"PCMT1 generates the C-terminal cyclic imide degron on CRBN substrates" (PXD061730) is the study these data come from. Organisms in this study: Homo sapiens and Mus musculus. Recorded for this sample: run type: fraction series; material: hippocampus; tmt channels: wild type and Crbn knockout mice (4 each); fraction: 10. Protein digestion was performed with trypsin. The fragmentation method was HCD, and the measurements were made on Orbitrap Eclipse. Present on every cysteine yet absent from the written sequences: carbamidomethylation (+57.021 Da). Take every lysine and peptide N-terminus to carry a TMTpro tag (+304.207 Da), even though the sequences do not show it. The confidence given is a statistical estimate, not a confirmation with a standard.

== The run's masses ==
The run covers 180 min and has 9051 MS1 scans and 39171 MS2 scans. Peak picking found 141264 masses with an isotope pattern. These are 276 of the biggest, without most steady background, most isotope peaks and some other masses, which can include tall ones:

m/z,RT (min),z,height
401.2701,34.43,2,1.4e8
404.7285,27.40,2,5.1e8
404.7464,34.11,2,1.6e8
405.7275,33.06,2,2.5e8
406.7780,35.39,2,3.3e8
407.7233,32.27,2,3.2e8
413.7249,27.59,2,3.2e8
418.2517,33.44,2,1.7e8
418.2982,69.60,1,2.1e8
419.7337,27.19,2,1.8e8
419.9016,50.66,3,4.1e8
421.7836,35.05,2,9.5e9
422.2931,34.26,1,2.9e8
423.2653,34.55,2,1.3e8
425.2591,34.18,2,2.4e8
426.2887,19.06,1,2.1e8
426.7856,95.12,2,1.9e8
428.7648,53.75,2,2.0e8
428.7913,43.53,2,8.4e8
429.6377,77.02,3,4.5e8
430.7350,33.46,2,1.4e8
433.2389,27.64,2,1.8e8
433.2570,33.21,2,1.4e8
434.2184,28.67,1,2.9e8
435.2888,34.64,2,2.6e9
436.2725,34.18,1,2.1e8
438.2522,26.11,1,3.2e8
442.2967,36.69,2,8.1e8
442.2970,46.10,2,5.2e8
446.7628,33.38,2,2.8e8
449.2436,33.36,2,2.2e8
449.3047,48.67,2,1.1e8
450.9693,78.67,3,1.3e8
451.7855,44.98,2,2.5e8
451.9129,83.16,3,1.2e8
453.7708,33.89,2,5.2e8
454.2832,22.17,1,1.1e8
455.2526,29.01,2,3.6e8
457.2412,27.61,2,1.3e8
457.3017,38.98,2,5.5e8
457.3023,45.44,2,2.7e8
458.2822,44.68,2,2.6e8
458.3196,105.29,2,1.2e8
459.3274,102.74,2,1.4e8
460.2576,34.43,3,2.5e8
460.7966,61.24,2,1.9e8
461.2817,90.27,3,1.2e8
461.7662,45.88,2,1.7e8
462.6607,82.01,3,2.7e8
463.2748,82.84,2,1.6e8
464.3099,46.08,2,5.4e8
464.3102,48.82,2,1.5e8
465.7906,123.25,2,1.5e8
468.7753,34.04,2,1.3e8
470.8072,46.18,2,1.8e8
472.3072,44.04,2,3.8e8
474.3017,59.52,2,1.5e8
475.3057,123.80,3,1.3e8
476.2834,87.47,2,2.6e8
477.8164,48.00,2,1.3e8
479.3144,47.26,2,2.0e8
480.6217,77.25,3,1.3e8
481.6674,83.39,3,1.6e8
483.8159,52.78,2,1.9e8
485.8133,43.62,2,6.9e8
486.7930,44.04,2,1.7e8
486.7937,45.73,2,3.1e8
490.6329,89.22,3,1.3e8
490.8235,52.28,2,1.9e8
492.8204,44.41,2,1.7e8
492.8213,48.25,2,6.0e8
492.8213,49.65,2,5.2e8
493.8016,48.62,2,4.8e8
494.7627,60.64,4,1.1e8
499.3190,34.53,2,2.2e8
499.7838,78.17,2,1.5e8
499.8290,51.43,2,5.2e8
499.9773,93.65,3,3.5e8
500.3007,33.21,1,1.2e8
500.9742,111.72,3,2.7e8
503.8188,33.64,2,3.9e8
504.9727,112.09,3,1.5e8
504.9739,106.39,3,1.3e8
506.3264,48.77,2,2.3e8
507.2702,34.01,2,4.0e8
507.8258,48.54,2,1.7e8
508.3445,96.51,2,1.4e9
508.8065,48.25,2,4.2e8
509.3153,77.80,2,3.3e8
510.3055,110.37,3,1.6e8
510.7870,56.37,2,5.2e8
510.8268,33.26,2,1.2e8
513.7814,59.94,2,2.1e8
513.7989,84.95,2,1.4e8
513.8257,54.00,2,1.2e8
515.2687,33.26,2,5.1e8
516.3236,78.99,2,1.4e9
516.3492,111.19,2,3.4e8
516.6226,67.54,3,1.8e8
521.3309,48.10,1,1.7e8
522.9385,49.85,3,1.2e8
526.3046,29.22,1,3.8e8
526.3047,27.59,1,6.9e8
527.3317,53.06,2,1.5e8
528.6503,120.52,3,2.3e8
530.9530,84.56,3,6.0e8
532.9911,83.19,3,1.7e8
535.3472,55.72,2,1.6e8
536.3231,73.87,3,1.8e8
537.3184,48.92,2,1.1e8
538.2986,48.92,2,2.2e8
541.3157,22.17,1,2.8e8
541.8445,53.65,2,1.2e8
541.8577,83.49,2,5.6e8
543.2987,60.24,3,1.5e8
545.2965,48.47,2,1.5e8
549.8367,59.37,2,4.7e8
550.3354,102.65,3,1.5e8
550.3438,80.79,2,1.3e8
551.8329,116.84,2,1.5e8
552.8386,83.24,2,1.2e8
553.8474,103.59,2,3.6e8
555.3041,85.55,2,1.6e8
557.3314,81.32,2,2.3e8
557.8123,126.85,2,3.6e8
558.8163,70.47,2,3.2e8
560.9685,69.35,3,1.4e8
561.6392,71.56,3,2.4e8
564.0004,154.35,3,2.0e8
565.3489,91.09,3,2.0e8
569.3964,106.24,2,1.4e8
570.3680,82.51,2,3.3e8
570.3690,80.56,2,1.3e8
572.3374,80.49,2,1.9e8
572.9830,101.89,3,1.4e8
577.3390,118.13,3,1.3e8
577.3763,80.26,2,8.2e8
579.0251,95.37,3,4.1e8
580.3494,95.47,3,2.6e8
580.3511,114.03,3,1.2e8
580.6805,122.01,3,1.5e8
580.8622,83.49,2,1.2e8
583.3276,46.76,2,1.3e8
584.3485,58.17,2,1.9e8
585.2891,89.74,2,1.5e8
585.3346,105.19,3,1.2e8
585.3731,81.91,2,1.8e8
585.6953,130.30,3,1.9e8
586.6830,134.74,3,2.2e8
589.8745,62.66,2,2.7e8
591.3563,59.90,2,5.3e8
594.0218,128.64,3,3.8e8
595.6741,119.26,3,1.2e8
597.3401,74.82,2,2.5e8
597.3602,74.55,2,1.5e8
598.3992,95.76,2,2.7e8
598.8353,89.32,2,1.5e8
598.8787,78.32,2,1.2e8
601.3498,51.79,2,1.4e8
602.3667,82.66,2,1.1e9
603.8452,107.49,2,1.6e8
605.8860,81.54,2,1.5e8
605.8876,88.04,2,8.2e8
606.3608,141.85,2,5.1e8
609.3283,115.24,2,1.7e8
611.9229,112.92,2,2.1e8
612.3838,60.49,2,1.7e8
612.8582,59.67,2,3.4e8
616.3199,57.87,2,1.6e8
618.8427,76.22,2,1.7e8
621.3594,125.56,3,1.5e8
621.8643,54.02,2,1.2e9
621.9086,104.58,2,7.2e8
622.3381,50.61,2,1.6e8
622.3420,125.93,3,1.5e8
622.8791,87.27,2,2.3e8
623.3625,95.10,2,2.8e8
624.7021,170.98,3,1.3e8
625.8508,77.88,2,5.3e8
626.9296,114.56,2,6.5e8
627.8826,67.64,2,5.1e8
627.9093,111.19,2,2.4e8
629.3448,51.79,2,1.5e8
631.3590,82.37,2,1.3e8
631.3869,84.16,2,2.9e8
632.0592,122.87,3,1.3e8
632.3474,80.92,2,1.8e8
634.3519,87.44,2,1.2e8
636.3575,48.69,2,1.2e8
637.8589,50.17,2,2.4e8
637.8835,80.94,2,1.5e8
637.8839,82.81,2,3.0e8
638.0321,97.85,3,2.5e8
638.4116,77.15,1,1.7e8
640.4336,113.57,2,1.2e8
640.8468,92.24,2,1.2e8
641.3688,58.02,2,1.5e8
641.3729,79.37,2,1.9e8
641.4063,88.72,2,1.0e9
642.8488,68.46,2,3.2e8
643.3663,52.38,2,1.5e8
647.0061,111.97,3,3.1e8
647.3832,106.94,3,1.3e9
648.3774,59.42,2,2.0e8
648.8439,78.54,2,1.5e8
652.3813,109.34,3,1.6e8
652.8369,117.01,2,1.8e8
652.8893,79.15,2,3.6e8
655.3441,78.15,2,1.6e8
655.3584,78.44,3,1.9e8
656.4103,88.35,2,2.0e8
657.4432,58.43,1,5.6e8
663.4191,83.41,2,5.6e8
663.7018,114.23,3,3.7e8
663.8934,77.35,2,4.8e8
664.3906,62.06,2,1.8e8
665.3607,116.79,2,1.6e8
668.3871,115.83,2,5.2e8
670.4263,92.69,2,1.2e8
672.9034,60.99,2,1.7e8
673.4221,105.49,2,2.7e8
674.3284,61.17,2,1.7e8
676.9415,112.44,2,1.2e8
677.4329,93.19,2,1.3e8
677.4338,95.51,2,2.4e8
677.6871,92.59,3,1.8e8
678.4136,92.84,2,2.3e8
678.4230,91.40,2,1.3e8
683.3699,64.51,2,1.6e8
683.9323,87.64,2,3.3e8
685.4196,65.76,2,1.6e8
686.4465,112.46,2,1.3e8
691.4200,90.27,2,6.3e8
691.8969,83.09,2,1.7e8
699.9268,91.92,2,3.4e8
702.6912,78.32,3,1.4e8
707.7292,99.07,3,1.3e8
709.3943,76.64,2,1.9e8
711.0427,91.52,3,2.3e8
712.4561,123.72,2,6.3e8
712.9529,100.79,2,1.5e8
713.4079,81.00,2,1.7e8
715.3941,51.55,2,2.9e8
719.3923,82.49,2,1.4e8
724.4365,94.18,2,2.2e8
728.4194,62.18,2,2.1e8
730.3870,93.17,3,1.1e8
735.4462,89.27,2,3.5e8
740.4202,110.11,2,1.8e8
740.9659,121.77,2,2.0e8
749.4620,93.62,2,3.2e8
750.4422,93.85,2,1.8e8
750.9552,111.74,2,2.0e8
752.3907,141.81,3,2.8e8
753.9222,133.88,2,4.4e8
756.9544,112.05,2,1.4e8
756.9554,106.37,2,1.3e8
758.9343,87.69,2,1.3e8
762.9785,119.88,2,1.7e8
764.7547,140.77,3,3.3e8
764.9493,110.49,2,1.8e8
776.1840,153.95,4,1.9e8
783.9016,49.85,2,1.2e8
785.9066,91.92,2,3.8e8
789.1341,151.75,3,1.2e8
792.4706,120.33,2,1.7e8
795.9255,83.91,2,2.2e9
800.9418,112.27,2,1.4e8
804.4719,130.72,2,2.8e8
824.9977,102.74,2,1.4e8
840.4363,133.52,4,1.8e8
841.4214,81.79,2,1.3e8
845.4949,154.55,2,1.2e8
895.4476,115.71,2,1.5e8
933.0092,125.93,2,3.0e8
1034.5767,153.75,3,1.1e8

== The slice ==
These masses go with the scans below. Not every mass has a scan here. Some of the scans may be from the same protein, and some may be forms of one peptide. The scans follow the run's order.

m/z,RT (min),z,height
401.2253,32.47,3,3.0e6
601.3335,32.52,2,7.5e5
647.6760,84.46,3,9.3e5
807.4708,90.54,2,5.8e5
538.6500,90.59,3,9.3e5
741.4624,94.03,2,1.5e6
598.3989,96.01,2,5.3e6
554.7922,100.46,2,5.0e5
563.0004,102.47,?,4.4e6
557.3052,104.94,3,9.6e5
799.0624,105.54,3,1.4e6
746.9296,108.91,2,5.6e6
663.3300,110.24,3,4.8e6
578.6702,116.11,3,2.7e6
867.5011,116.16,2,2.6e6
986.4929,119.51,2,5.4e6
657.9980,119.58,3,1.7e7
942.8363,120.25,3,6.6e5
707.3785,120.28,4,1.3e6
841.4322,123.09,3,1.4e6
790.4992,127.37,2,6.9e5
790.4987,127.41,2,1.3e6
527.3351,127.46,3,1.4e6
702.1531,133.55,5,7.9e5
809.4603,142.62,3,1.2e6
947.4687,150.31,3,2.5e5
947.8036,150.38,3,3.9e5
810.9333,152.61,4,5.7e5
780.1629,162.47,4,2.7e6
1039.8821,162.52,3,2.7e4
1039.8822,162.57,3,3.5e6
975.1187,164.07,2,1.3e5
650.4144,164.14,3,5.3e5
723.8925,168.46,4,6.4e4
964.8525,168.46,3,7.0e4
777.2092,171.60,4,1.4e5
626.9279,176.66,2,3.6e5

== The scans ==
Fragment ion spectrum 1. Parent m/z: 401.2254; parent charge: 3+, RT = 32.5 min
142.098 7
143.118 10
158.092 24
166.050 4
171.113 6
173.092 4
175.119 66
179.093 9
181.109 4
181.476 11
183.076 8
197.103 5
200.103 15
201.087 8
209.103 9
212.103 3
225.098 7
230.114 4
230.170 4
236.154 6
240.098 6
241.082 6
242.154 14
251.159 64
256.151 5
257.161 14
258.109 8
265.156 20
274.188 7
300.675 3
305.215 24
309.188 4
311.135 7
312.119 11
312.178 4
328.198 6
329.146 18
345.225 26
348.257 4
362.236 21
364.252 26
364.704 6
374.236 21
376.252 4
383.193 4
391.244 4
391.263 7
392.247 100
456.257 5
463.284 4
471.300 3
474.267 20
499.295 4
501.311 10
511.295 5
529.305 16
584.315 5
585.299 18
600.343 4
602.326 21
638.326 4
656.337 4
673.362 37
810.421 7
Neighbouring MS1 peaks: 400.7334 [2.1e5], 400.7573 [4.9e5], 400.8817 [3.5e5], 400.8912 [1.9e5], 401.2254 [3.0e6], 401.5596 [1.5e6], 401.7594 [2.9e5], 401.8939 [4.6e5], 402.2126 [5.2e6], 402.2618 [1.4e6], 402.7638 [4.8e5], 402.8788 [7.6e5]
Top hit: SHAQEAVR
ID confidence: 99%
Protein: Dedicator of cytokinesis protein 3 (Dock3, Q8CIQ7)
What each peak is: y1 (175.12), y2 (274.19), y3 (345.23), y4 (474.27), y5 (602.33), y6 (673.36), y7 (810.42), b1 (392.25), b2 (529.31), b2++ (265.16), b3 (600.34), b3++ (300.68), b4++ (364.70), y1-NH3 (158.09), y2-NH3 (257.16), y3-NH3 (328.20), y4-H2O (456.26), y5-H2O (584.32), y5-NH3 (585.30), y6-NH3 (656.34), b2-H2O (511.30), b2-H2O++ (256.15), a1 (364.25), a2 (501.31), int AV-CO (143.12), int AV (171.11), int EA-CO (173.09), int HA-CO (181.11), int EA-H2O (183.08), int AQ (200.10), int EA (201.09), int HA (209.10), int QE-CO (230.11), int QE-H2O (240.10), int QE (258.11), int AQE-H2O (311.14), int AQE (329.15), cleaved tag (305.22)

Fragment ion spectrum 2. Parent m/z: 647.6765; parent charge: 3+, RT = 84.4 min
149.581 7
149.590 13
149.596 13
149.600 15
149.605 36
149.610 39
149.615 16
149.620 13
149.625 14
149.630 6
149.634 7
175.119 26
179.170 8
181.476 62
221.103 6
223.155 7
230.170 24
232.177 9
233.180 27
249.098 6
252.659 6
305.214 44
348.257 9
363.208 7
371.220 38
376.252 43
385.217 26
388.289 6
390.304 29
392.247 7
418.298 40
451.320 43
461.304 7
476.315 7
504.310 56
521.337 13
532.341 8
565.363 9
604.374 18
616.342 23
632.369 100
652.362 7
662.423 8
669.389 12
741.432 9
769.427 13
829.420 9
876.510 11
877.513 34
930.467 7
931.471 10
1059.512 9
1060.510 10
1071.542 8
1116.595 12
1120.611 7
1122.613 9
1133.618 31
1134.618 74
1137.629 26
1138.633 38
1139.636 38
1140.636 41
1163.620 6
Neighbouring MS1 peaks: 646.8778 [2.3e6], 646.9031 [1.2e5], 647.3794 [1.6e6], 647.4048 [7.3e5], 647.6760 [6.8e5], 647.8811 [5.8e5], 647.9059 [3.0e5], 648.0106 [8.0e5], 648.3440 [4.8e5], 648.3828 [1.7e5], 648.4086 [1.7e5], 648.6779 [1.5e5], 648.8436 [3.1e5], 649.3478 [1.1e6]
Top hit: AQQHIETCW[Dioxidation]K
ID confidence: 90%
Protein: Formin-binding protein 1 (Fnbp1, Q80TY0)
What each peak is: y1 (451.32), y2 (669.39), y3 (829.42), y4 (930.47), y5 (1059.51), b1 (376.25), b2 (504.31), b3 (632.37), b4 (769.43), b4++ (385.22), y2-NH3 (652.36), a1 (348.26), a2 (476.32), a3 (604.37), a4 (741.43), cleaved tag (305.21), y5 isotope (1060.51)

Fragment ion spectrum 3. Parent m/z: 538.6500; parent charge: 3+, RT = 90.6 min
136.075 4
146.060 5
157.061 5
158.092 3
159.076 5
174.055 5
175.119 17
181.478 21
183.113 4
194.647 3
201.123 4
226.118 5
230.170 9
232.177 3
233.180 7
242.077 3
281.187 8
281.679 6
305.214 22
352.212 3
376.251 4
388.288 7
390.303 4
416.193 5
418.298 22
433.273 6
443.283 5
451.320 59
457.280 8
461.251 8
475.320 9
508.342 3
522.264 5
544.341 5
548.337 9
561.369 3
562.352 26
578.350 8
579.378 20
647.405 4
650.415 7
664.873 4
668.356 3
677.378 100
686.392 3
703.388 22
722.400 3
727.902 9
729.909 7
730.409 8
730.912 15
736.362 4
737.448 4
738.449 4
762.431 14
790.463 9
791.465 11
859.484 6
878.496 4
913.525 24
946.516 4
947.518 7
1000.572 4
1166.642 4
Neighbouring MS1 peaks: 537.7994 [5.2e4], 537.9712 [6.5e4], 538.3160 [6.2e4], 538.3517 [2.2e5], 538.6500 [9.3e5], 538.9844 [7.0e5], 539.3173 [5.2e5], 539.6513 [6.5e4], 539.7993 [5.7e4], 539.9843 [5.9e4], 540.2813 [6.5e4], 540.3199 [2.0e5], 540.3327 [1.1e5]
Top hit: LGSDLSSAQK
ID confidence: 99%
Protein: a variant or close relative of Golgin subfamily A member 3 (Golga3, P55937)
What each peak is: y1 (451.32), y2 (579.38), y3 (650.42), y4 (737.45), b1 (418.30), b2 (475.32), b3 (562.35), b4 (677.38), b5 (790.46), y2-H2O (561.37), y2-NH3++ (281.68), b3-H2O (544.34), b6-H2O (859.48), b7-H2O (946.52), a1 (390.30), int SA (159.08), int LS-H2O (183.11), int LS (201.12), cleaved tag (305.21)

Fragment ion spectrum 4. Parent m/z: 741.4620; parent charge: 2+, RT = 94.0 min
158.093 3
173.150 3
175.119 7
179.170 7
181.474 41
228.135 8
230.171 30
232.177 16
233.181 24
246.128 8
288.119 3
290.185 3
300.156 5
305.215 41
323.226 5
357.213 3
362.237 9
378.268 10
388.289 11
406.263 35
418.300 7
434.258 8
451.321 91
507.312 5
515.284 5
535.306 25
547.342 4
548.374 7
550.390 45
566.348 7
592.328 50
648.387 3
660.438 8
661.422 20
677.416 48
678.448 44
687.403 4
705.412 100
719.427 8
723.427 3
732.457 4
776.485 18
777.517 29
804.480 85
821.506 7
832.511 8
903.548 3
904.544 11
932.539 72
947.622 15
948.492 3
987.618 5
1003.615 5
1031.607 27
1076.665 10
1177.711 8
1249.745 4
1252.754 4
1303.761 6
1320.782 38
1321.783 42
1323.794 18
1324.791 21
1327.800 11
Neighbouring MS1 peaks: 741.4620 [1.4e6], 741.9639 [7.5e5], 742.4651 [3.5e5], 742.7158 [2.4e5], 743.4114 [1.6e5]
Top hit: TEGLVQVK
ID confidence: 99%
Protein: Complement factor I (Cfi, Q61129)
What each peak is: y1 (451.32), y2 (550.39), y3 (678.45), y4 (777.52), y6 (947.62), y7 (1076.67), b1 (406.26), b2 (535.31), b3 (592.33), b4 (705.41), b5 (804.48), b6 (932.54), b7 (1031.61), y3-H2O (660.44), y3-NH3 (661.42), b4-H2O (687.40), a1 (378.27), a2 (507.31), a4 (677.42), a5 (776.49), a6 (904.54), a7 (1003.62), parent-H2O++ (732.46), int VQ (228.14), int EGL (300.16), cleaved tag (305.22)

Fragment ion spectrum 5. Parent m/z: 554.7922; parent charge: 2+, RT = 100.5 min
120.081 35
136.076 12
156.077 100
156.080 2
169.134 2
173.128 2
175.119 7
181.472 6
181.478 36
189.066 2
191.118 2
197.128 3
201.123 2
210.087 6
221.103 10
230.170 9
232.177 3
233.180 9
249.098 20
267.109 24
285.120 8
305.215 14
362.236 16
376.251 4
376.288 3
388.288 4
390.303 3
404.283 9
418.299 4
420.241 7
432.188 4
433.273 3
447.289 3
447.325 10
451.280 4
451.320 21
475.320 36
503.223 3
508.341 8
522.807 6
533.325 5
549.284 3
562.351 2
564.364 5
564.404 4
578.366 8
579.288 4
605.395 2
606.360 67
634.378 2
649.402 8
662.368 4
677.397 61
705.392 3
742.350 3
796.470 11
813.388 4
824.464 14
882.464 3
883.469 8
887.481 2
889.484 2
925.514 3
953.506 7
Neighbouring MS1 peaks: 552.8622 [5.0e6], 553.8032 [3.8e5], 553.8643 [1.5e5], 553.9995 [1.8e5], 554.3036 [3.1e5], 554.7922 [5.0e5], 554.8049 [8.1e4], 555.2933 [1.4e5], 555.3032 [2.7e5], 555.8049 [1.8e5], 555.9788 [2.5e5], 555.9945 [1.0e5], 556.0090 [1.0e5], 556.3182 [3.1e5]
Top hit: GLMAFEH
ID confidence: 99%
Protein: Neutral alpha-glucosidase AB (Ganab, Q8BHN3)
What each peak is: y1 (156.08), y2 (285.12), y3 (432.19), y4 (503.22), b1 (362.24), b2 (475.32), b3 (606.36), b4 (677.40), b5 (824.46), b6 (953.51), y2-H2O (267.11), a2 (447.33), a3 (578.37), a4 (649.40), a5 (796.47), a6 (925.51), imm F (120.08), cleaved tag (305.22)

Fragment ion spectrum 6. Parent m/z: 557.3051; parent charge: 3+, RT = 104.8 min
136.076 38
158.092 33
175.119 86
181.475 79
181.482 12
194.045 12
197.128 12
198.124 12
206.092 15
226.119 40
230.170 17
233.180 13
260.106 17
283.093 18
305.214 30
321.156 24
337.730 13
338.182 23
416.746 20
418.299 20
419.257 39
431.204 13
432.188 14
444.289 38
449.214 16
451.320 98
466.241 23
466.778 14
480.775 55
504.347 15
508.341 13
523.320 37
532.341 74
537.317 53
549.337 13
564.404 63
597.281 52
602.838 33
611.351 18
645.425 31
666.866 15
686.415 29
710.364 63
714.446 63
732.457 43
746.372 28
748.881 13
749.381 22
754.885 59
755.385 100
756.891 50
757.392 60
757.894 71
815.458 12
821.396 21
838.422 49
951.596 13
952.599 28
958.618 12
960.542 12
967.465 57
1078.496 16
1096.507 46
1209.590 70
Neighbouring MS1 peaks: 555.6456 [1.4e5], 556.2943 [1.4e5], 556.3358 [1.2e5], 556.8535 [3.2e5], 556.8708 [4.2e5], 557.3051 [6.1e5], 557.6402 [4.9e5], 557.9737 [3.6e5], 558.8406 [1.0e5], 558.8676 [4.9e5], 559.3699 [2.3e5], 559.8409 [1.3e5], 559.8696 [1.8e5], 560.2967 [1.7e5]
Top hit: RLEEQLMQYR
ID confidence: 99%
Protein: Golgin subfamily A member 3 (Golga3, P55937)
What each peak is: y1 (175.12), y2 (338.18), y3 (466.24), y4 (597.28), y5 (710.36), y6 (838.42), y7 (967.47), y8 (1096.51), y9 (1209.59), b4++ (416.75), b5 (960.54), b5++ (480.78), b6++ (537.32), b7++ (602.84), b8++ (666.87), y1-NH3 (158.09), y2-NH3 (321.16), y3-NH3 (449.21), y6-NH3 (821.40), y8-H2O (1078.50), b3-NH3 (686.42), b4-NH3 (815.46), imm Y (136.08), cleaved tag (305.21)

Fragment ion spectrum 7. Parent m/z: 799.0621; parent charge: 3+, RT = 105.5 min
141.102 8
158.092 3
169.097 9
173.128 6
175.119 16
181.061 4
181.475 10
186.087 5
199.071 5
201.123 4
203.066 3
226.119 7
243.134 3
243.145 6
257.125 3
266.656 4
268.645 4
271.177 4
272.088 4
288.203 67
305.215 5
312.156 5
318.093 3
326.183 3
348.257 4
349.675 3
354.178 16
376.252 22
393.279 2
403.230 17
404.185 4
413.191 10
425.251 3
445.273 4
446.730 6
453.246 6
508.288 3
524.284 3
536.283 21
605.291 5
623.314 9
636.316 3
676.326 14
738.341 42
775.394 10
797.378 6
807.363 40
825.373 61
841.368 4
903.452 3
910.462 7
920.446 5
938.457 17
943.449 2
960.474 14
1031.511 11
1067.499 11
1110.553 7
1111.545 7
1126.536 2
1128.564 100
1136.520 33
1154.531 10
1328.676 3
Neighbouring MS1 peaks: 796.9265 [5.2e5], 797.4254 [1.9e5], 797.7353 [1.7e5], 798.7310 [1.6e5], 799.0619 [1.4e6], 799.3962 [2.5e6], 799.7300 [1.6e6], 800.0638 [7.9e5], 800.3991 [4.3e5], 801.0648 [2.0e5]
Top hit: ACSDSLESIPAGQVASDDLR
ID confidence: 99%
Protein: Nischarin (Nisch, Q80TM9)
What each peak is: y1 (175.12), y2 (288.20), y3 (403.23), y5 (605.29), y6 (676.33), y7 (775.39), y8 (903.45), y9 (960.47), y10 (1031.51), y11 (1128.56), y13 (1328.68), b1 (376.25), b2 (536.28), b3 (623.31), b4 (738.34), b5 (825.37), b6 (938.46), b7 (1067.50), b8 (1154.53), y1-NH3 (158.09), y2-NH3 (271.18), y9-NH3 (943.45), y11-H2O (1110.55), y11-NH3 (1111.55), b5-H2O (807.36), b6-H2O (920.45), b8-H2O (1136.52), a1 (348.26), a2 (508.29), a5 (797.38), a6 (910.46), a8 (1126.54), int PA-CO (141.10), int PA (169.10), int SL-CO (173.13), int GQ (186.09), int SL (201.12), int SD (203.07), int PAG (226.12), int LE (243.13), int AGQ (257.13), int SDD (318.09), int PAGQ (354.18), int PAGQV (453.25), int PAGQVA (524.28), cleaved tag (305.22)

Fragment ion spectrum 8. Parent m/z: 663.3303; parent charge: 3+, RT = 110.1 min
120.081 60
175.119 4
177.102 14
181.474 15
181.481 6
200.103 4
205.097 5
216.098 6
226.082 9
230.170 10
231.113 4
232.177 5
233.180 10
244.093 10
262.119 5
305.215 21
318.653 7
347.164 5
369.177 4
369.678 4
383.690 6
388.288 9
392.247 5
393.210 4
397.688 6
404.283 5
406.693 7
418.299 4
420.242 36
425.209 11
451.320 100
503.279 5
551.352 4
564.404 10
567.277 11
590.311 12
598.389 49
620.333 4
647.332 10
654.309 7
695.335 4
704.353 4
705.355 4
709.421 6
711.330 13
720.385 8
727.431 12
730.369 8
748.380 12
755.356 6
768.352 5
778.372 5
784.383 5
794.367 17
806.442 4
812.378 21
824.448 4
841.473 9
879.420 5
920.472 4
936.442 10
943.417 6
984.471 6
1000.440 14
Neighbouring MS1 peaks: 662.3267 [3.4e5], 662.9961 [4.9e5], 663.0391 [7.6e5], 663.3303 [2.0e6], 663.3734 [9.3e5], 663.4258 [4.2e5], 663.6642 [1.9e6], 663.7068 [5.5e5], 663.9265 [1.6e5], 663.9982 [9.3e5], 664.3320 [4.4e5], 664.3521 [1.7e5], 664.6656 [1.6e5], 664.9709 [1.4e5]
Top hit: DM[Oxidation]SGTMGFNEFK
ID confidence: 99%
Protein: Sorcin (Sri, Q6P069)
What each peak is: y1 (451.32), y2 (598.39), y3 (727.43), y4 (841.47), b1 (420.24), b2 (567.28), b3 (654.31), b4 (711.33), b5 (812.38), b6 (943.42), b7 (1000.44), y3-H2O (709.42), y4-NH3 (824.45), b2-CH4SO (503.28), b3-CH4SO (590.31), b4-CH4SO (647.33), b5-CH4SO (748.38), b5-H2O (794.37), b6-CH4SO (879.42), b7-CH4SO (936.44), a1 (392.25), a5 (784.38), int GF-CO (177.10), int GF (205.10), int NE-CO (216.10), int NE-H2O (226.08), int NE (244.09), int FN (262.12), imm F (120.08), cleaved tag (305.22)

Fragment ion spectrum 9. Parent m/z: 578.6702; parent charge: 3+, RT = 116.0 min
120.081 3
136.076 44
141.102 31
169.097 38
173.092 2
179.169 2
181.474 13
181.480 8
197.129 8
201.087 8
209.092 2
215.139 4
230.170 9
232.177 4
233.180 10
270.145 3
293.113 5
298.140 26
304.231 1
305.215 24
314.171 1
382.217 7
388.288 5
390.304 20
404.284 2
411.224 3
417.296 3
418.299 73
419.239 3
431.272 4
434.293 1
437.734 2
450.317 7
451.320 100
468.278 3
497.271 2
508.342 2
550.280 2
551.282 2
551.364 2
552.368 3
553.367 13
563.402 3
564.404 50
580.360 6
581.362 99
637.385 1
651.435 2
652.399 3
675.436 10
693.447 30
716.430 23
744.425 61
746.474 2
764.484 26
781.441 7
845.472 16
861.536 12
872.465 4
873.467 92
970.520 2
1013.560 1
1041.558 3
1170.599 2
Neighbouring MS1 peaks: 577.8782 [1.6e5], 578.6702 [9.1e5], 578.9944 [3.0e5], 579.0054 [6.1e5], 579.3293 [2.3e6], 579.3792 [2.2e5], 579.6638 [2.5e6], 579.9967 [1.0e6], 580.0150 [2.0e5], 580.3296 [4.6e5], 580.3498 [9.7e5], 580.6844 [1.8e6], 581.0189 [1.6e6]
Top hit: LYYEPAELK
ID confidence: 99%
Protein: Phosphorylase b kinase regulatory subunit alpha, skeletal muscle isoform (Phka1, P18826)
What each peak is: y1 (451.32), y2 (564.40), y3 (693.45), y4 (764.48), y5 (861.54), y5++ (431.27), b1 (418.30), b2 (581.36), b3 (744.43), b4 (873.47), b5 (970.52), b6 (1041.56), b7 (1170.60), y1-NH3 (434.29), y3-H2O (675.44), y4-H2O (746.47), a1 (390.30), a2 (553.37), a3 (716.43), a4 (845.47), a6 (1013.56), int PA-CO (141.10), int PA (169.10), int AE-CO (173.09), int AE (201.09), int YE (293.11), int EPA (298.14), int AEL (314.17), int PAEL (411.22), imm Y (136.08), cleaved tag (305.22)

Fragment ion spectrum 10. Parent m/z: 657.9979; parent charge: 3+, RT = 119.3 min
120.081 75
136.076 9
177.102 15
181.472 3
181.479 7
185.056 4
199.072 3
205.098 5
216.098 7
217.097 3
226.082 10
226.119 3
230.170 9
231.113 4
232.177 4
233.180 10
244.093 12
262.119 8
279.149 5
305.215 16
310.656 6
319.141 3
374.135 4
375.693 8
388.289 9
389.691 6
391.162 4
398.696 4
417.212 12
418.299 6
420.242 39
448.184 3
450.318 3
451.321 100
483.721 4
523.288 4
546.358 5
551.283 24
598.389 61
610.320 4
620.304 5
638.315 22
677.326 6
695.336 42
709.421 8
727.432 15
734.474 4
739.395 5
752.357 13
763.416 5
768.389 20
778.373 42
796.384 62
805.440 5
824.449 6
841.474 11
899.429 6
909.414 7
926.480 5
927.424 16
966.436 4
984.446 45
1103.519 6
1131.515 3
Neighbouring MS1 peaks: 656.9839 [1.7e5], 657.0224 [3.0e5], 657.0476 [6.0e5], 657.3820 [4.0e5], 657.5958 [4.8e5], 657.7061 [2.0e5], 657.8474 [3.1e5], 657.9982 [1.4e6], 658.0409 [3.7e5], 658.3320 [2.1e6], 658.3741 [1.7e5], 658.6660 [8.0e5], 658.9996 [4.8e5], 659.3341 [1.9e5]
Against scan 8, the neutral mass is about 16.00 Da lighter. Recurring here: scan 8's b1, y1, y2, y3 and y4. Moved by the same mass: scan 8's b2 to 551.28, b3 to 638.32, b4 to 695.34, b5 to 796.38, b6 to 927.42.
Top hit: DMSGTMGFNEFK
ID confidence: 99%
Protein: Sorcin (Sri, Q6P069)
What each peak is: y1 (451.32), y2 (598.39), y3 (727.43), y4 (841.47), y6++ (523.29), b1 (420.24), b2 (551.28), b3 (638.32), b4 (695.34), b5 (796.38), b6 (927.42), b7 (984.45), b8 (1131.52), y3-H2O (709.42), y4-NH3 (824.45), b3-H2O (620.30), b4-H2O (677.33), b5-H2O (778.37), b6-H2O (909.41), b7-H2O (966.44), a3 (610.32), a5 (768.39), a6 (899.43), a8 (1103.52), int GF-CO (177.10), int GF (205.10), int NE-CO (216.10), int NE-H2O (226.08), int NE (244.09), int FN (262.12), int GFN (319.14), int FNE (391.16), int GFNE (448.18), imm F (120.08), cleaved tag (305.22)

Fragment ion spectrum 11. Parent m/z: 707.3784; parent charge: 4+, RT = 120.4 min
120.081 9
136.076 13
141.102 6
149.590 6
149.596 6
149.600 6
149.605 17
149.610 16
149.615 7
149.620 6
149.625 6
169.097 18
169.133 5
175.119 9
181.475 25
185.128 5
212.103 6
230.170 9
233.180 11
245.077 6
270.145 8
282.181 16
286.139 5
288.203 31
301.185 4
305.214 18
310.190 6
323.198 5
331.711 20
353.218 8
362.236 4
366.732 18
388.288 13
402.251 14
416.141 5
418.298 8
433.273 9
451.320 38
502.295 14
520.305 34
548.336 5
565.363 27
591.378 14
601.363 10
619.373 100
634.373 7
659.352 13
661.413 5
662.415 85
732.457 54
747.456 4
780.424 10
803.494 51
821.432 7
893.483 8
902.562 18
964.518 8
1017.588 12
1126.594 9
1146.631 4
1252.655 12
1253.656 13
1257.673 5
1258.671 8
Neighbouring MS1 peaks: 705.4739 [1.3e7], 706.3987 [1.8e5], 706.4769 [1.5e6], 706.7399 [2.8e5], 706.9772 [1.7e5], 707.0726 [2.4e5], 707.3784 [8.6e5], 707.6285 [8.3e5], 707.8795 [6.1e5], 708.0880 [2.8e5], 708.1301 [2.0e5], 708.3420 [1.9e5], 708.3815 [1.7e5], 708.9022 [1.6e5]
Top hit: GASVLAVDENGYTPALACAPNK
ID confidence: 99%
Protein: Serine/threonine-protein phosphatase 6 regulatory ankyrin repeat subunit A (Ankrd28, Q505D1)
What each peak is: y1 (451.32), y2 (565.36), y3 (662.42), y3++ (331.71), y5 (893.48), y6 (964.52), b1 (362.24), b2 (433.27), b3 (520.31), b4 (619.37), b5 (732.46), b6 (803.49), b7 (902.56), b8 (1017.59), b9 (1146.63), y2-NH3 (548.34), y3-NH3++ (323.20), b3-H2O (502.30), b4-H2O (601.36), a4 (591.38), int PA-CO (141.10), int PA (169.10), int LA (185.13), int PN (212.10), int DE (245.08), int TPA (270.15), int PAL (282.18), int AVD (286.14), int PALA (353.22), int DENG (416.14), imm Y (136.08), cleaved tag (305.21)

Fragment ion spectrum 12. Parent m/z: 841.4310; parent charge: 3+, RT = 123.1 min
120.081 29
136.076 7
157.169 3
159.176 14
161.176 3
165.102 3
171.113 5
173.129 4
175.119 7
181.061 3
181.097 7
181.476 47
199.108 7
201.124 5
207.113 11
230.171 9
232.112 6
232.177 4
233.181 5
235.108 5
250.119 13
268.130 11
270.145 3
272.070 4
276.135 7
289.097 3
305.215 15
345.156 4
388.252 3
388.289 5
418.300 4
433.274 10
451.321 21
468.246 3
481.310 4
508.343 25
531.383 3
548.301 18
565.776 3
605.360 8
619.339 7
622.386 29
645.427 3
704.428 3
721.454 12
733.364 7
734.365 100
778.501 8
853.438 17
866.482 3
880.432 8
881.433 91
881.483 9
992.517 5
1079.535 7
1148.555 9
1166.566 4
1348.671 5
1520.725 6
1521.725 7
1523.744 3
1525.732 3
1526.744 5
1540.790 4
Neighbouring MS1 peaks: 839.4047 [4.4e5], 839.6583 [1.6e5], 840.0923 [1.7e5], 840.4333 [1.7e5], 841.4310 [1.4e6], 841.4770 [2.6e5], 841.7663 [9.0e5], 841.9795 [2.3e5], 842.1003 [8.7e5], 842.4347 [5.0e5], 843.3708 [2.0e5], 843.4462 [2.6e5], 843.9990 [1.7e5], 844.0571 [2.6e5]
Top hit: QDADFPTSLSFQCVNGK
ID confidence: 99%
Protein: Complement factor I (Cfi, Q61129)
What each peak is: y1 (451.32), y2 (508.34), y3 (622.39), y4 (721.45), y5 (881.48), b1 (433.27), b2 (548.30), b3 (619.34), b4 (734.37), b5 (881.43), b7 (1079.54), b8 (1166.57), y3-NH3 (605.36), y4-NH3 (704.43), y6-NH3 (992.52), b8-H2O (1148.56), b10-H2O (1348.67), a5 (853.44), int PT-CO (171.11), int SL-CO (173.13), int PT-H2O (181.10), int PT (199.11), int SL (201.12), int SF-CO (207.11), int SF (235.11), int FQ (276.14), int QC (289.10), imm F (120.08), cleaved tag (305.22)

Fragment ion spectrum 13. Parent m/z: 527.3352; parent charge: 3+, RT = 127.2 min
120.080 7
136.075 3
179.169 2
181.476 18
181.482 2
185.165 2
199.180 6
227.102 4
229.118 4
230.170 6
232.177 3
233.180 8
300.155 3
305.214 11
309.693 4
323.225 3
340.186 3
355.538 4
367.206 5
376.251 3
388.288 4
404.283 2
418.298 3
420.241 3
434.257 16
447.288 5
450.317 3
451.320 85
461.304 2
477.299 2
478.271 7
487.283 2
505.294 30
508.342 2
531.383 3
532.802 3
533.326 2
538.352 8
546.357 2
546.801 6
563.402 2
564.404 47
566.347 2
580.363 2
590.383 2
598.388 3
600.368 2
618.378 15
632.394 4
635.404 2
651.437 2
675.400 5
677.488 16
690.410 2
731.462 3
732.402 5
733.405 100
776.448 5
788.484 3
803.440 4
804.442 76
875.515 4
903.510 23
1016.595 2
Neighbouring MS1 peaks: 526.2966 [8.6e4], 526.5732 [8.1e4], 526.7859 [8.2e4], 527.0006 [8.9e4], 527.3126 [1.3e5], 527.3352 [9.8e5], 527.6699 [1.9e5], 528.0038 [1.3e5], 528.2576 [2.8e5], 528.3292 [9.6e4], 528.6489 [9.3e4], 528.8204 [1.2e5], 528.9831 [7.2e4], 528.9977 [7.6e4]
Top hit: EALDAVLIK
ID confidence: 99%
Protein: Phosphorylase b kinase regulatory subunit alpha, skeletal muscle isoform (Phka1, P18826)
What each peak is: y1 (451.32), y2 (564.40), y3 (677.49), y7++ (538.35), b1 (434.26), b2 (505.29), b3 (618.38), b4 (733.41), b5 (804.44), b6 (903.51), b7 (1016.60), b2-H2O (487.28), b3-H2O (600.37), a2 (477.30), a3 (590.38), a5 (776.45), a6 (875.52), int LD (229.12), int ALD (300.16), cleaved tag (305.21)

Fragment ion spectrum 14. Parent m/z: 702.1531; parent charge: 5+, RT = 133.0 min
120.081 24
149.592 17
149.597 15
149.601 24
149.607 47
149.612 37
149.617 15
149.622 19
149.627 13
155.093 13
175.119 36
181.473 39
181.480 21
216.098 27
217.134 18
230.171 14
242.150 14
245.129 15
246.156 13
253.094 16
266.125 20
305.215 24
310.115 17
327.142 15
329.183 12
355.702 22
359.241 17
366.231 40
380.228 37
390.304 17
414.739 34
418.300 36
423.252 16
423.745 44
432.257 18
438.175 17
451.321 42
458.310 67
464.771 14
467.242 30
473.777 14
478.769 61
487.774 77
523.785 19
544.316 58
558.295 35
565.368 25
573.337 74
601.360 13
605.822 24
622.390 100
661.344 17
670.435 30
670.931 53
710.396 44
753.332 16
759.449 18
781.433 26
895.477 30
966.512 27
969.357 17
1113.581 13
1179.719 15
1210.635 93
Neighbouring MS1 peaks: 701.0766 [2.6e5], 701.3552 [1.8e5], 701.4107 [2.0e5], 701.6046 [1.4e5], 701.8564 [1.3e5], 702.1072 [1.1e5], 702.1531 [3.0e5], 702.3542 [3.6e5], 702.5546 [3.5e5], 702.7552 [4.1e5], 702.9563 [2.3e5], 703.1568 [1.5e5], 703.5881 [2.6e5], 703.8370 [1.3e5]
Top hit: LFGHSQLLQSDDDVGDHQPFANAHDVLAR
ID confidence: 99%
Protein: Transmembrane protein 9B (Tmem9b, Q9JJR8)
What each peak is: y1 (175.12), y2 (246.16), y3 (359.24), y4 (458.31), y5 (573.34), y6 (710.40), y6++ (355.70), y7 (781.43), y8 (895.48), y9 (966.51), y10 (1113.58), y11 (1210.64), y11++ (605.82), b1 (418.30), b2 (565.37), b3 (622.39), b4 (759.45), b4++ (380.23), b5++ (423.75), b6++ (487.77), b7++ (544.32), y12-NH3++ (661.34), b5-H2O++ (414.74), b6-H2O++ (478.77), a1 (390.30), int SQ (216.10), int PF-CO (217.13), int QL (242.15), int PF (245.13), int DH (253.09), int HQ (266.13), int GDH (310.12), int SQL (329.18), int GDHQ (438.18), imm F (120.08), cleaved tag (305.22)

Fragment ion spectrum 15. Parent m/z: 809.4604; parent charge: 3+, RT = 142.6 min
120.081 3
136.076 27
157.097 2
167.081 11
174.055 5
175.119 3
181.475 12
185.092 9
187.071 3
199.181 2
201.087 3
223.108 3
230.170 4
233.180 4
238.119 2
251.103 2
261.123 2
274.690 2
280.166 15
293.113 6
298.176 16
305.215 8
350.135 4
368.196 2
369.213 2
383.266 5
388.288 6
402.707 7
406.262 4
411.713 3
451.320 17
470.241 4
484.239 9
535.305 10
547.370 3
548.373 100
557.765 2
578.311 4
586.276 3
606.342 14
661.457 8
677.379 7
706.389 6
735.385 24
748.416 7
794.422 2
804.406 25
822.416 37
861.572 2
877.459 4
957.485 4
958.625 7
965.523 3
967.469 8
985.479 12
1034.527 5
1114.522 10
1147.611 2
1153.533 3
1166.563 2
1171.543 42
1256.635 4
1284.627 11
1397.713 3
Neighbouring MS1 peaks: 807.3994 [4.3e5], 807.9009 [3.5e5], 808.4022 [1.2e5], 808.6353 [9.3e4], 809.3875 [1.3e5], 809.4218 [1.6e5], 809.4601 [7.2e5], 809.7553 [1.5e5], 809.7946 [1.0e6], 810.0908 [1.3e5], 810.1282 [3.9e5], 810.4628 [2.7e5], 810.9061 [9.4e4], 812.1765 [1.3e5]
Top hit: TEAESYEGLLAPSLIPK
ID confidence: 99%
Protein: ATP-binding cassette sub-family C member 8 (ABCC8, Q09428, Homo sapiens)
What each peak is: y1 (451.32), y2 (548.37), y2++ (274.69), y3 (661.46), y5 (861.57), y6 (958.63), b1 (406.26), b2 (535.31), b3 (606.34), b4 (735.39), b5 (822.42), b6 (985.48), b7 (1114.52), b8 (1171.54), b9 (1284.63), b10 (1397.71), b5-H2O (804.41), b6-H2O (967.47), b8-H2O (1153.53), a5 (794.42), a6 (957.49), a9 (1256.64), int PS-CO (157.10), int PS-H2O (167.08), int PS (185.09), int EG (187.07), int EA (201.09), int SY-CO (223.11), int SY (251.10), int PSL-H2O (280.17), int YE (293.11), int PSL (298.18), int YEG (350.14), int LAPS (369.21), imm Y (136.08), cleaved tag (305.22)

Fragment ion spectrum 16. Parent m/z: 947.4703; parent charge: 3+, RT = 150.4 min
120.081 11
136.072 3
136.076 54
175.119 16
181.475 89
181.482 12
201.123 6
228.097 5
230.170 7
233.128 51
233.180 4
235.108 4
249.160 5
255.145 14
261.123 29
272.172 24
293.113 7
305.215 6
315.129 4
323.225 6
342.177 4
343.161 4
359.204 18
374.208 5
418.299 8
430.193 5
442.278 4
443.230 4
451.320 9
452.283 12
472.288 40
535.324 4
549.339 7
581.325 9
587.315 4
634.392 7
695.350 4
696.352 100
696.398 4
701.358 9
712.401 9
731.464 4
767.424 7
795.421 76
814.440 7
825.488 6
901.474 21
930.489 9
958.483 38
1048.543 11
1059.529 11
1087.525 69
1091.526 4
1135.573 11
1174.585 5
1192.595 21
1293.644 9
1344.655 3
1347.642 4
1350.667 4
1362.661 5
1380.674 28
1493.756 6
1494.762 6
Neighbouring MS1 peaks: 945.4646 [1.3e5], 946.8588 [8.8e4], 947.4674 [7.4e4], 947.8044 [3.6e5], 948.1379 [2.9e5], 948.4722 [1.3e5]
Top hit: FEDVYEPYISTGSFSINDLSPR
ID confidence: 99%
Protein: X-linked retinitis pigmentosa GTPase regulator (Rpgr, Q9R0X5)
What each peak is: y1 (175.12), y2 (272.17), y3 (359.20), y4 (472.29), y5 (587.32), y6 (701.36), y7 (814.44), y8 (901.47), y9 (1048.54), y10 (1135.57), y11 (1192.60), y12 (1293.64), y13 (1380.67), y14 (1493.76), b1 (452.28), b2 (581.33), b3 (696.35), b4 (795.42), b5 (958.48), b6 (1087.53), b8 (1347.64), y2-NH3 (255.15), y3-NH3 (342.18), y11-H2O (1174.59), y13-H2O (1362.66), a4 (767.42), a5 (930.49), a6 (1059.53), int IS (201.12), int PY-CO (233.13), int SF (235.11), int PY (261.12), int YE (293.11), int IND (343.16), int PYI (374.21), int SIND (430.19), imm F (120.08), imm Y (136.08), cleaved tag (305.22), y14 isotope (1494.76)

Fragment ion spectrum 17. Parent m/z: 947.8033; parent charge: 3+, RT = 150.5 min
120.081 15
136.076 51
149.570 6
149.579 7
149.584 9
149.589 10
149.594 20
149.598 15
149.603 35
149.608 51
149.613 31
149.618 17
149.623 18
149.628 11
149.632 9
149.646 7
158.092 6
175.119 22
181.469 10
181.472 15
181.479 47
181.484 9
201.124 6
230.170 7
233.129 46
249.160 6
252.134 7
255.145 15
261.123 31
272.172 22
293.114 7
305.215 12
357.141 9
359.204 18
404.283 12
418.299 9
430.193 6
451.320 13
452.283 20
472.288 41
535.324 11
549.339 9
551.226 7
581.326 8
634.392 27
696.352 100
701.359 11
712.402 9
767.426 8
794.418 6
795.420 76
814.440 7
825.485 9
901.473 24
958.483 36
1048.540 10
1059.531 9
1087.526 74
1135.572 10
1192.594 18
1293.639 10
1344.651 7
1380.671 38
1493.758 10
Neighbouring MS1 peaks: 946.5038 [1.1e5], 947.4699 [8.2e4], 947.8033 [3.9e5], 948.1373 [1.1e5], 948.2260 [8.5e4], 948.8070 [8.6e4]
Top hit: FEDVYEPYISTGSFSINDLSPR picked at isotope +1
ID confidence: 99%
Protein: X-linked retinitis pigmentosa GTPase regulator (Rpgr, Q9R0X5)
What each peak is: y1 (175.12), y2 (272.17), y3 (359.20), y4 (472.29), y6 (701.36), y7 (814.44), y8 (901.47), y9 (1048.54), y10 (1135.57), y11 (1192.59), y12 (1293.64), y13 (1380.67), y14 (1493.76), b1 (452.28), b2 (581.33), b3 (696.35), b4 (795.42), b5 (958.48), b6 (1087.53), y1-NH3 (158.09), y2-NH3 (255.15), a4 (767.43), a6 (1059.53), int IS (201.12), int PY-CO (233.13), int PY (261.12), int YE (293.11), int SIND (430.19), imm F (120.08), imm Y (136.08), cleaved tag (305.22)

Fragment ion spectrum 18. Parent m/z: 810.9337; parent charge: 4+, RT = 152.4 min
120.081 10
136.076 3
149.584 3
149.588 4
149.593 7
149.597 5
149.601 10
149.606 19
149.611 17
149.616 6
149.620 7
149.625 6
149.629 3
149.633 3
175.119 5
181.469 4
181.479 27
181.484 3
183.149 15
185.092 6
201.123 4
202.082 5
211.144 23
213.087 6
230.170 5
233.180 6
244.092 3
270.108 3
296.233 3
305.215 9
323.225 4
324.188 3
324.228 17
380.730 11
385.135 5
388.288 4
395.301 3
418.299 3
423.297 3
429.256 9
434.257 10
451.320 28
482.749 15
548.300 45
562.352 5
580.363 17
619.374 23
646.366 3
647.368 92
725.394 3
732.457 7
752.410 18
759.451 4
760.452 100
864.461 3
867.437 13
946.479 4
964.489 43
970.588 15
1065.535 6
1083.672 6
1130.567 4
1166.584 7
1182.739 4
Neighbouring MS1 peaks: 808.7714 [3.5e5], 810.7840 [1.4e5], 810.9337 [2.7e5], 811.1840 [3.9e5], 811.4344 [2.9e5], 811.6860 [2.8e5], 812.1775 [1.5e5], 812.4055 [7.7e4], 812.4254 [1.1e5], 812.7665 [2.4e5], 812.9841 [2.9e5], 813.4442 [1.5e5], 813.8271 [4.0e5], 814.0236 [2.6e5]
Top hit: ENVIPLLVTSNSDQFLTTPDGDEK
ID confidence: 99%
Protein: Transmembrane anterior posterior transformation protein 1 (Tapt1, Q4VBD2)
What each peak is: y1 (451.32), y2 (580.36), y4 (752.41), y5 (867.44), y6 (964.49), y6++ (482.75), y7 (1065.54), y8 (1166.58), b1 (434.26), b2 (548.30), b3 (647.37), b4 (760.45), b6 (970.59), b7 (1083.67), b8 (1182.74), y2-H2O (562.35), y6-H2O (946.48), a3 (619.37), a4 (732.46), int IP-CO (183.15), int PD-CO (185.09), int VT (201.12), int SN (202.08), int IP (211.14), int PD (213.09), int DQ (244.09), int PDG (270.11), int IPL (324.23), int PDGD (385.14), int VIPL (423.30), imm F (120.08), cleaved tag (305.22)

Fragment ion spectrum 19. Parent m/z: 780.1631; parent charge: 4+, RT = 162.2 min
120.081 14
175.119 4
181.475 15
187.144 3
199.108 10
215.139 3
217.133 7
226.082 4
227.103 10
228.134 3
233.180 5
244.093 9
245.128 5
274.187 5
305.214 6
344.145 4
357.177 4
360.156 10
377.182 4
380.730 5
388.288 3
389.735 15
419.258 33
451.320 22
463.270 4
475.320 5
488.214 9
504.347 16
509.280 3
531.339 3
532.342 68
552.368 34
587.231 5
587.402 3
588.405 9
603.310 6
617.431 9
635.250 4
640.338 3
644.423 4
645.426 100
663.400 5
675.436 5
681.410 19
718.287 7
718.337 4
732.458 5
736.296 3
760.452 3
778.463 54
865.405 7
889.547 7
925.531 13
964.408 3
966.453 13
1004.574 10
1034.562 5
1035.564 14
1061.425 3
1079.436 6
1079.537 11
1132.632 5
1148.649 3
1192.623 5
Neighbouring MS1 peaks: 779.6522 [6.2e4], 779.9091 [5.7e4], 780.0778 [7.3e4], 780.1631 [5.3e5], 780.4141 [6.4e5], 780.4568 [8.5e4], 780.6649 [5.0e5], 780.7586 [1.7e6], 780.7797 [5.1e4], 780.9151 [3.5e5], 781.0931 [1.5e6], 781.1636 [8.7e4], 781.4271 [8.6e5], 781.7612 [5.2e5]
Top hit: NIIPFDQM[Oxidation]TIDDLNEIFPETK
ID confidence: 99%
Protein: ATP synthase peripheral stalk subunit d, mitochondrial (Atp5pd, Q9DCX2)
What each peak is: y1 (451.32), y2 (552.37), y3 (681.41), y4 (778.46), y4++ (389.74), y5 (925.53), y5++ (463.27), b1 (419.26), b2 (532.34), b3 (645.43), b5 (889.55), b6 (1004.57), b7 (1132.63), y3-H2O (663.40), y4-H2O (760.45), y4-H2O++ (380.73), a2 (504.35), a3 (617.43), int TI-CO (187.14), int PE-CO (199.11), int TI (215.14), int PF-CO (217.13), int PE (227.10), int LN (228.13), int DQ (244.09), int PF (245.13), int IDD (344.15), int LNE (357.18), int PFD (360.16), int PFDQ (488.21), int PFDQM[Oxidation] (635.25), int PFDQM[Oxidation]T (736.30), imm F (120.08), cleaved tag (305.21)

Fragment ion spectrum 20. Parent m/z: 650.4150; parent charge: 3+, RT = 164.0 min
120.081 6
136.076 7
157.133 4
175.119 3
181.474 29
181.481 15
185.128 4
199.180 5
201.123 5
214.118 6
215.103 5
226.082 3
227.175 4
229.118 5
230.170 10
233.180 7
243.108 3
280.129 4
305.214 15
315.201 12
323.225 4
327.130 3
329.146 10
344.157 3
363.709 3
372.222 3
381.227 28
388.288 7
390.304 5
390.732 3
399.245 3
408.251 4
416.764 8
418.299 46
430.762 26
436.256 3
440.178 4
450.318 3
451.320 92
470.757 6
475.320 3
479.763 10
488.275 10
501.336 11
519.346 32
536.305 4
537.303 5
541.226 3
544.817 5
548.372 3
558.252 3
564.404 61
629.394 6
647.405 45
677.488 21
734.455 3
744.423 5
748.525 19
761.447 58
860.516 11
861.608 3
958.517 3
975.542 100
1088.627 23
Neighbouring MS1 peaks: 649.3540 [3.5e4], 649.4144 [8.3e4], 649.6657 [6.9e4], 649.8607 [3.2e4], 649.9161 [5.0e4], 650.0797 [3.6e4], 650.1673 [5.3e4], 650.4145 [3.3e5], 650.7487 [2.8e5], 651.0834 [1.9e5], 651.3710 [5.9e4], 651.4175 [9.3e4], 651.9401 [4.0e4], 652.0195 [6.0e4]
Top hit: LTQNVDLLALLK
ID confidence: 99%
Protein: Dedicator of cytokinesis protein 3 (Dock3, Q8CIQ7)
What each peak is: y1 (451.32), y2 (564.40), y3 (677.49), y4 (748.53), y5 (861.61), b1 (418.30), b2 (519.35), b3 (647.41), b4 (761.45), b5 (860.52), b6 (975.54), b7 (1088.63), b2-H2O (501.34), b3-H2O (629.39), b4-NH3 (744.42), b6-NH3 (958.52), a1 (390.30), int LA-CO (157.13), int LA (185.13), int LL-CO (199.18), int DL-CO (201.12), int NV (214.12), int VD (215.10), int LL (227.18), int DL (229.12), int QN (243.11), int NVD (329.15), int TQN (344.16), cleaved tag (305.21)

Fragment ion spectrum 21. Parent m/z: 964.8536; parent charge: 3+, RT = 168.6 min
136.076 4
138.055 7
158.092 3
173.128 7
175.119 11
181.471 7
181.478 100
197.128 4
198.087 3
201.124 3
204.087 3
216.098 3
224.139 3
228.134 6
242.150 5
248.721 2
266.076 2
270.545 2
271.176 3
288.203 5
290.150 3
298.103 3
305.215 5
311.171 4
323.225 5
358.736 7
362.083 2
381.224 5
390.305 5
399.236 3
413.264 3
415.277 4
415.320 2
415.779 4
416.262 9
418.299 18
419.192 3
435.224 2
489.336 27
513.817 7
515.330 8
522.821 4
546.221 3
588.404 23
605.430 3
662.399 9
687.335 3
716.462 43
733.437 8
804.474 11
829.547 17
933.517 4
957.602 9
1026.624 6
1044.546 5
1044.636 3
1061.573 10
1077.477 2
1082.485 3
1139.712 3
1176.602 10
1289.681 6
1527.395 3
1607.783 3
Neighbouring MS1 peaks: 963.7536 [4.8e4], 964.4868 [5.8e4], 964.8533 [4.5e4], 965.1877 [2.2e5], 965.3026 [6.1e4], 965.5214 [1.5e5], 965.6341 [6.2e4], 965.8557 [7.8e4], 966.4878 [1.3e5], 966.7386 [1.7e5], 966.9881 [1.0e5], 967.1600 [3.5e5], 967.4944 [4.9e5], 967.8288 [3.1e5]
Top hit: IAVQLQSIEADMLDQEAAFVQIR
ID confidence: 99%
Protein: Golgin subfamily A member 3 (Golga3, P55937)
What each peak is: y1 (175.12), y2 (288.20), y3 (416.26), y4 (515.33), y5 (662.40), y6 (733.44), y7 (804.47), y8 (933.52), y9 (1061.57), y10 (1176.60), y11 (1289.68), b1 (418.30), b2 (489.34), b3 (588.40), b4 (716.46), b5 (829.55), b6 (957.60), b7 (1044.64), y1-NH3 (158.09), y2-NH3 (271.18), y3-NH3 (399.24), y9-NH3 (1044.55), b7-H2O (1026.62), b8-H2O (1139.71), a1 (390.31), int SI-CO (173.13), int QS-H2O (198.09), int SI (201.12), int QS (216.10), int VQ (228.13), int QL (242.15), int AAF (290.15), int EAAF (419.19), cleaved tag (305.22)

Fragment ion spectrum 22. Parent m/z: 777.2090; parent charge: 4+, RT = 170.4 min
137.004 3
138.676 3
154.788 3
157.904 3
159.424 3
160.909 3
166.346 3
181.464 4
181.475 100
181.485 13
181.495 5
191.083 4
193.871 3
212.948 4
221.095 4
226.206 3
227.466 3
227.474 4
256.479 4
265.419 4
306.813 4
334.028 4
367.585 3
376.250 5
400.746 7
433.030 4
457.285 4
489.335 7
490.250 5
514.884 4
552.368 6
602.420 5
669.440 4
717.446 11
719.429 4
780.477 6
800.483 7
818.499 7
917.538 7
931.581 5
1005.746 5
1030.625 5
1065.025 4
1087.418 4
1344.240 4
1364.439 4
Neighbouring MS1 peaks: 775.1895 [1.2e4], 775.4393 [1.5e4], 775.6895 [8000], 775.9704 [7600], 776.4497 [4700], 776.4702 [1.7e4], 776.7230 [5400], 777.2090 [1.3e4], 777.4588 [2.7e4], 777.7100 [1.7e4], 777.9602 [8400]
Top hit: ALLDTLQLGPDALTVHLIHEVTK
ID confidence: 90%
Protein: Neutral alpha-glucosidase AB (Ganab, Q8BHN3)
What each peak is: y2 (552.37), y4 (780.48), y5 (917.54), y6 (1030.63), b1 (376.25), b2 (489.34), b3 (602.42), b4 (717.45), b5 (818.50), b6 (931.58), b5-H2O (800.48)

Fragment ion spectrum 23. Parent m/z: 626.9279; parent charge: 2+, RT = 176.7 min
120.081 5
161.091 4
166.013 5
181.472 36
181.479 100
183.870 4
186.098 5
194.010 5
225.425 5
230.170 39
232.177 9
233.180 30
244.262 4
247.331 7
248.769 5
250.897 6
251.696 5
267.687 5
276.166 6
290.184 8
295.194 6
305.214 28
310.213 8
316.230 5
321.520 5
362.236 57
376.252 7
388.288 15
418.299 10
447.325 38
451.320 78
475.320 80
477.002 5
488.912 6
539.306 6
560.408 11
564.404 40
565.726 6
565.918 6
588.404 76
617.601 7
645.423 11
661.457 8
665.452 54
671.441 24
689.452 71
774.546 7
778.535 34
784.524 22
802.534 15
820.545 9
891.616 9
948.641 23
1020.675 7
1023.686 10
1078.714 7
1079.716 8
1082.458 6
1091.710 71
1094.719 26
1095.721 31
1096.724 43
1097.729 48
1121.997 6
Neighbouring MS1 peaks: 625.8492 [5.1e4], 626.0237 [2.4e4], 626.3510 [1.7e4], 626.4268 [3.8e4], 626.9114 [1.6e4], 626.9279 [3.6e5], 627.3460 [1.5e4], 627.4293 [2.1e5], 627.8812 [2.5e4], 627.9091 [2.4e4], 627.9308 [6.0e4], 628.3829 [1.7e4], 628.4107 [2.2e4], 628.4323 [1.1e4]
Top hit: not identified

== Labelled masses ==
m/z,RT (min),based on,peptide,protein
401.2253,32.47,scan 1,SHAQEAVR,Dock3
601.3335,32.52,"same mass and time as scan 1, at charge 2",SHAQEAVR,Dock3
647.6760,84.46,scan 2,AQQHIETCW[Dioxidation]K,Fnbp1
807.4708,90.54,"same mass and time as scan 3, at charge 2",LGSDLSSAQK,a variant or close relative of Golga3
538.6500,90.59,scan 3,LGSDLSSAQK,a variant or close relative of Golga3
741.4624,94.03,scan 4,TEGLVQVK,Cfi
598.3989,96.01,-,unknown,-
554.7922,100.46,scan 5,GLMAFEH,Ganab
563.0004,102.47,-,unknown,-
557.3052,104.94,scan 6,RLEEQLMQYR,Golga3
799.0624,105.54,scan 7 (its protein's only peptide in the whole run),ACSDSLESIPAGQVASDDLR,Nisch (rests on one peptide)
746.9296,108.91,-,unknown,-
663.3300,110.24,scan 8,DM[Oxidation]SGTMGFNEFK,Sri
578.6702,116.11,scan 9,LYYEPAELK,Phka1
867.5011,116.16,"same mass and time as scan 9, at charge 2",LYYEPAELK,Phka1
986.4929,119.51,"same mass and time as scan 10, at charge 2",DMSGTMGFNEFK,Sri
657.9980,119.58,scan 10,DMSGTMGFNEFK,Sri
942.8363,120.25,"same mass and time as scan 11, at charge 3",GASVLAVDENGYTPALACAPNK,Ankrd28
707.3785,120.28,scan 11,GASVLAVDENGYTPALACAPNK,Ankrd28
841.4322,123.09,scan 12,QDADFPTSLSFQCVNGK,Cfi
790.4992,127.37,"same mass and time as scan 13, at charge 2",EALDAVLIK,Phka1
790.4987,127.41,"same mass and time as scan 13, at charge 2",EALDAVLIK,Phka1
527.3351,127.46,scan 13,EALDAVLIK,Phka1
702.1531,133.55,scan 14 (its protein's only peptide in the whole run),LFGHSQLLQSDDDVGDHQPFANAHDVLAR,Tmem9b (rests on one peptide)
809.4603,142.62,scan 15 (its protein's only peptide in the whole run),TEAESYEGLLAPSLIPK,ABCC8 (rests on one peptide)
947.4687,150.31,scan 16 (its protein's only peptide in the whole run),FEDVYEPYISTGSFSINDLSPR,Rpgr (rests on one peptide)
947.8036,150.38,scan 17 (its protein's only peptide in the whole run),FEDVYEPYISTGSFSINDLSPR picked at isotope +1,Rpgr (rests on one peptide)
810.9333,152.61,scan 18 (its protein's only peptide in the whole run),ENVIPLLVTSNSDQFLTTPDGDEK,Tapt1 (rests on one peptide)
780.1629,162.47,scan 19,NIIPFDQM[Oxidation]TIDDLNEIFPETK,Atp5pd
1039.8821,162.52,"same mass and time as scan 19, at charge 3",NIIPFDQM[Oxidation]TIDDLNEIFPETK,Atp5pd
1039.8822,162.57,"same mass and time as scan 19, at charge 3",NIIPFDQM[Oxidation]TIDDLNEIFPETK,Atp5pd
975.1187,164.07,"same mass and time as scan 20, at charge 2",LTQNVDLLALLK,Dock3
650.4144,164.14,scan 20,LTQNVDLLALLK,Dock3
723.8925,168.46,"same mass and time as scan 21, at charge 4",IAVQLQSIEADMLDQEAAFVQIR,Golga3
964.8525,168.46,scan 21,IAVQLQSIEADMLDQEAAFVQIR,Golga3
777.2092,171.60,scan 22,ALLDTLQLGPDALTVHLIHEVTK,Ganab
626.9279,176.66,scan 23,unknown,-

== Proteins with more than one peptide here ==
- Scans 1 and 20: 2 peptides of Dedicator of cytokinesis protein 3 (Dock3, Q8CIQ7). These scans cover residues 602-613 and 921-928 of its 2027 residues.
- Scans 3, 6 and 21: 3 peptides of Golgin subfamily A member 3 (Golga3, P55937) or of its close relatives.
- Scans 4 and 12: 2 peptides of Complement factor I (Cfi, Q61129). These scans cover residues 126-133 and 222-238 of its 603 residues.
- Scans 5 and 22: 2 peptides of Neutral alpha-glucosidase AB (Ganab, Q8BHN3). These scans cover residues 62-84 and 174-180 of its 944 residues.
- Scans 9 and 13: 2 peptides of Phosphorylase b kinase regulatory subunit alpha, skeletal muscle isoform (Phka1, P18826). These scans cover residues 311-319 and 353-361 of its 1241 residues.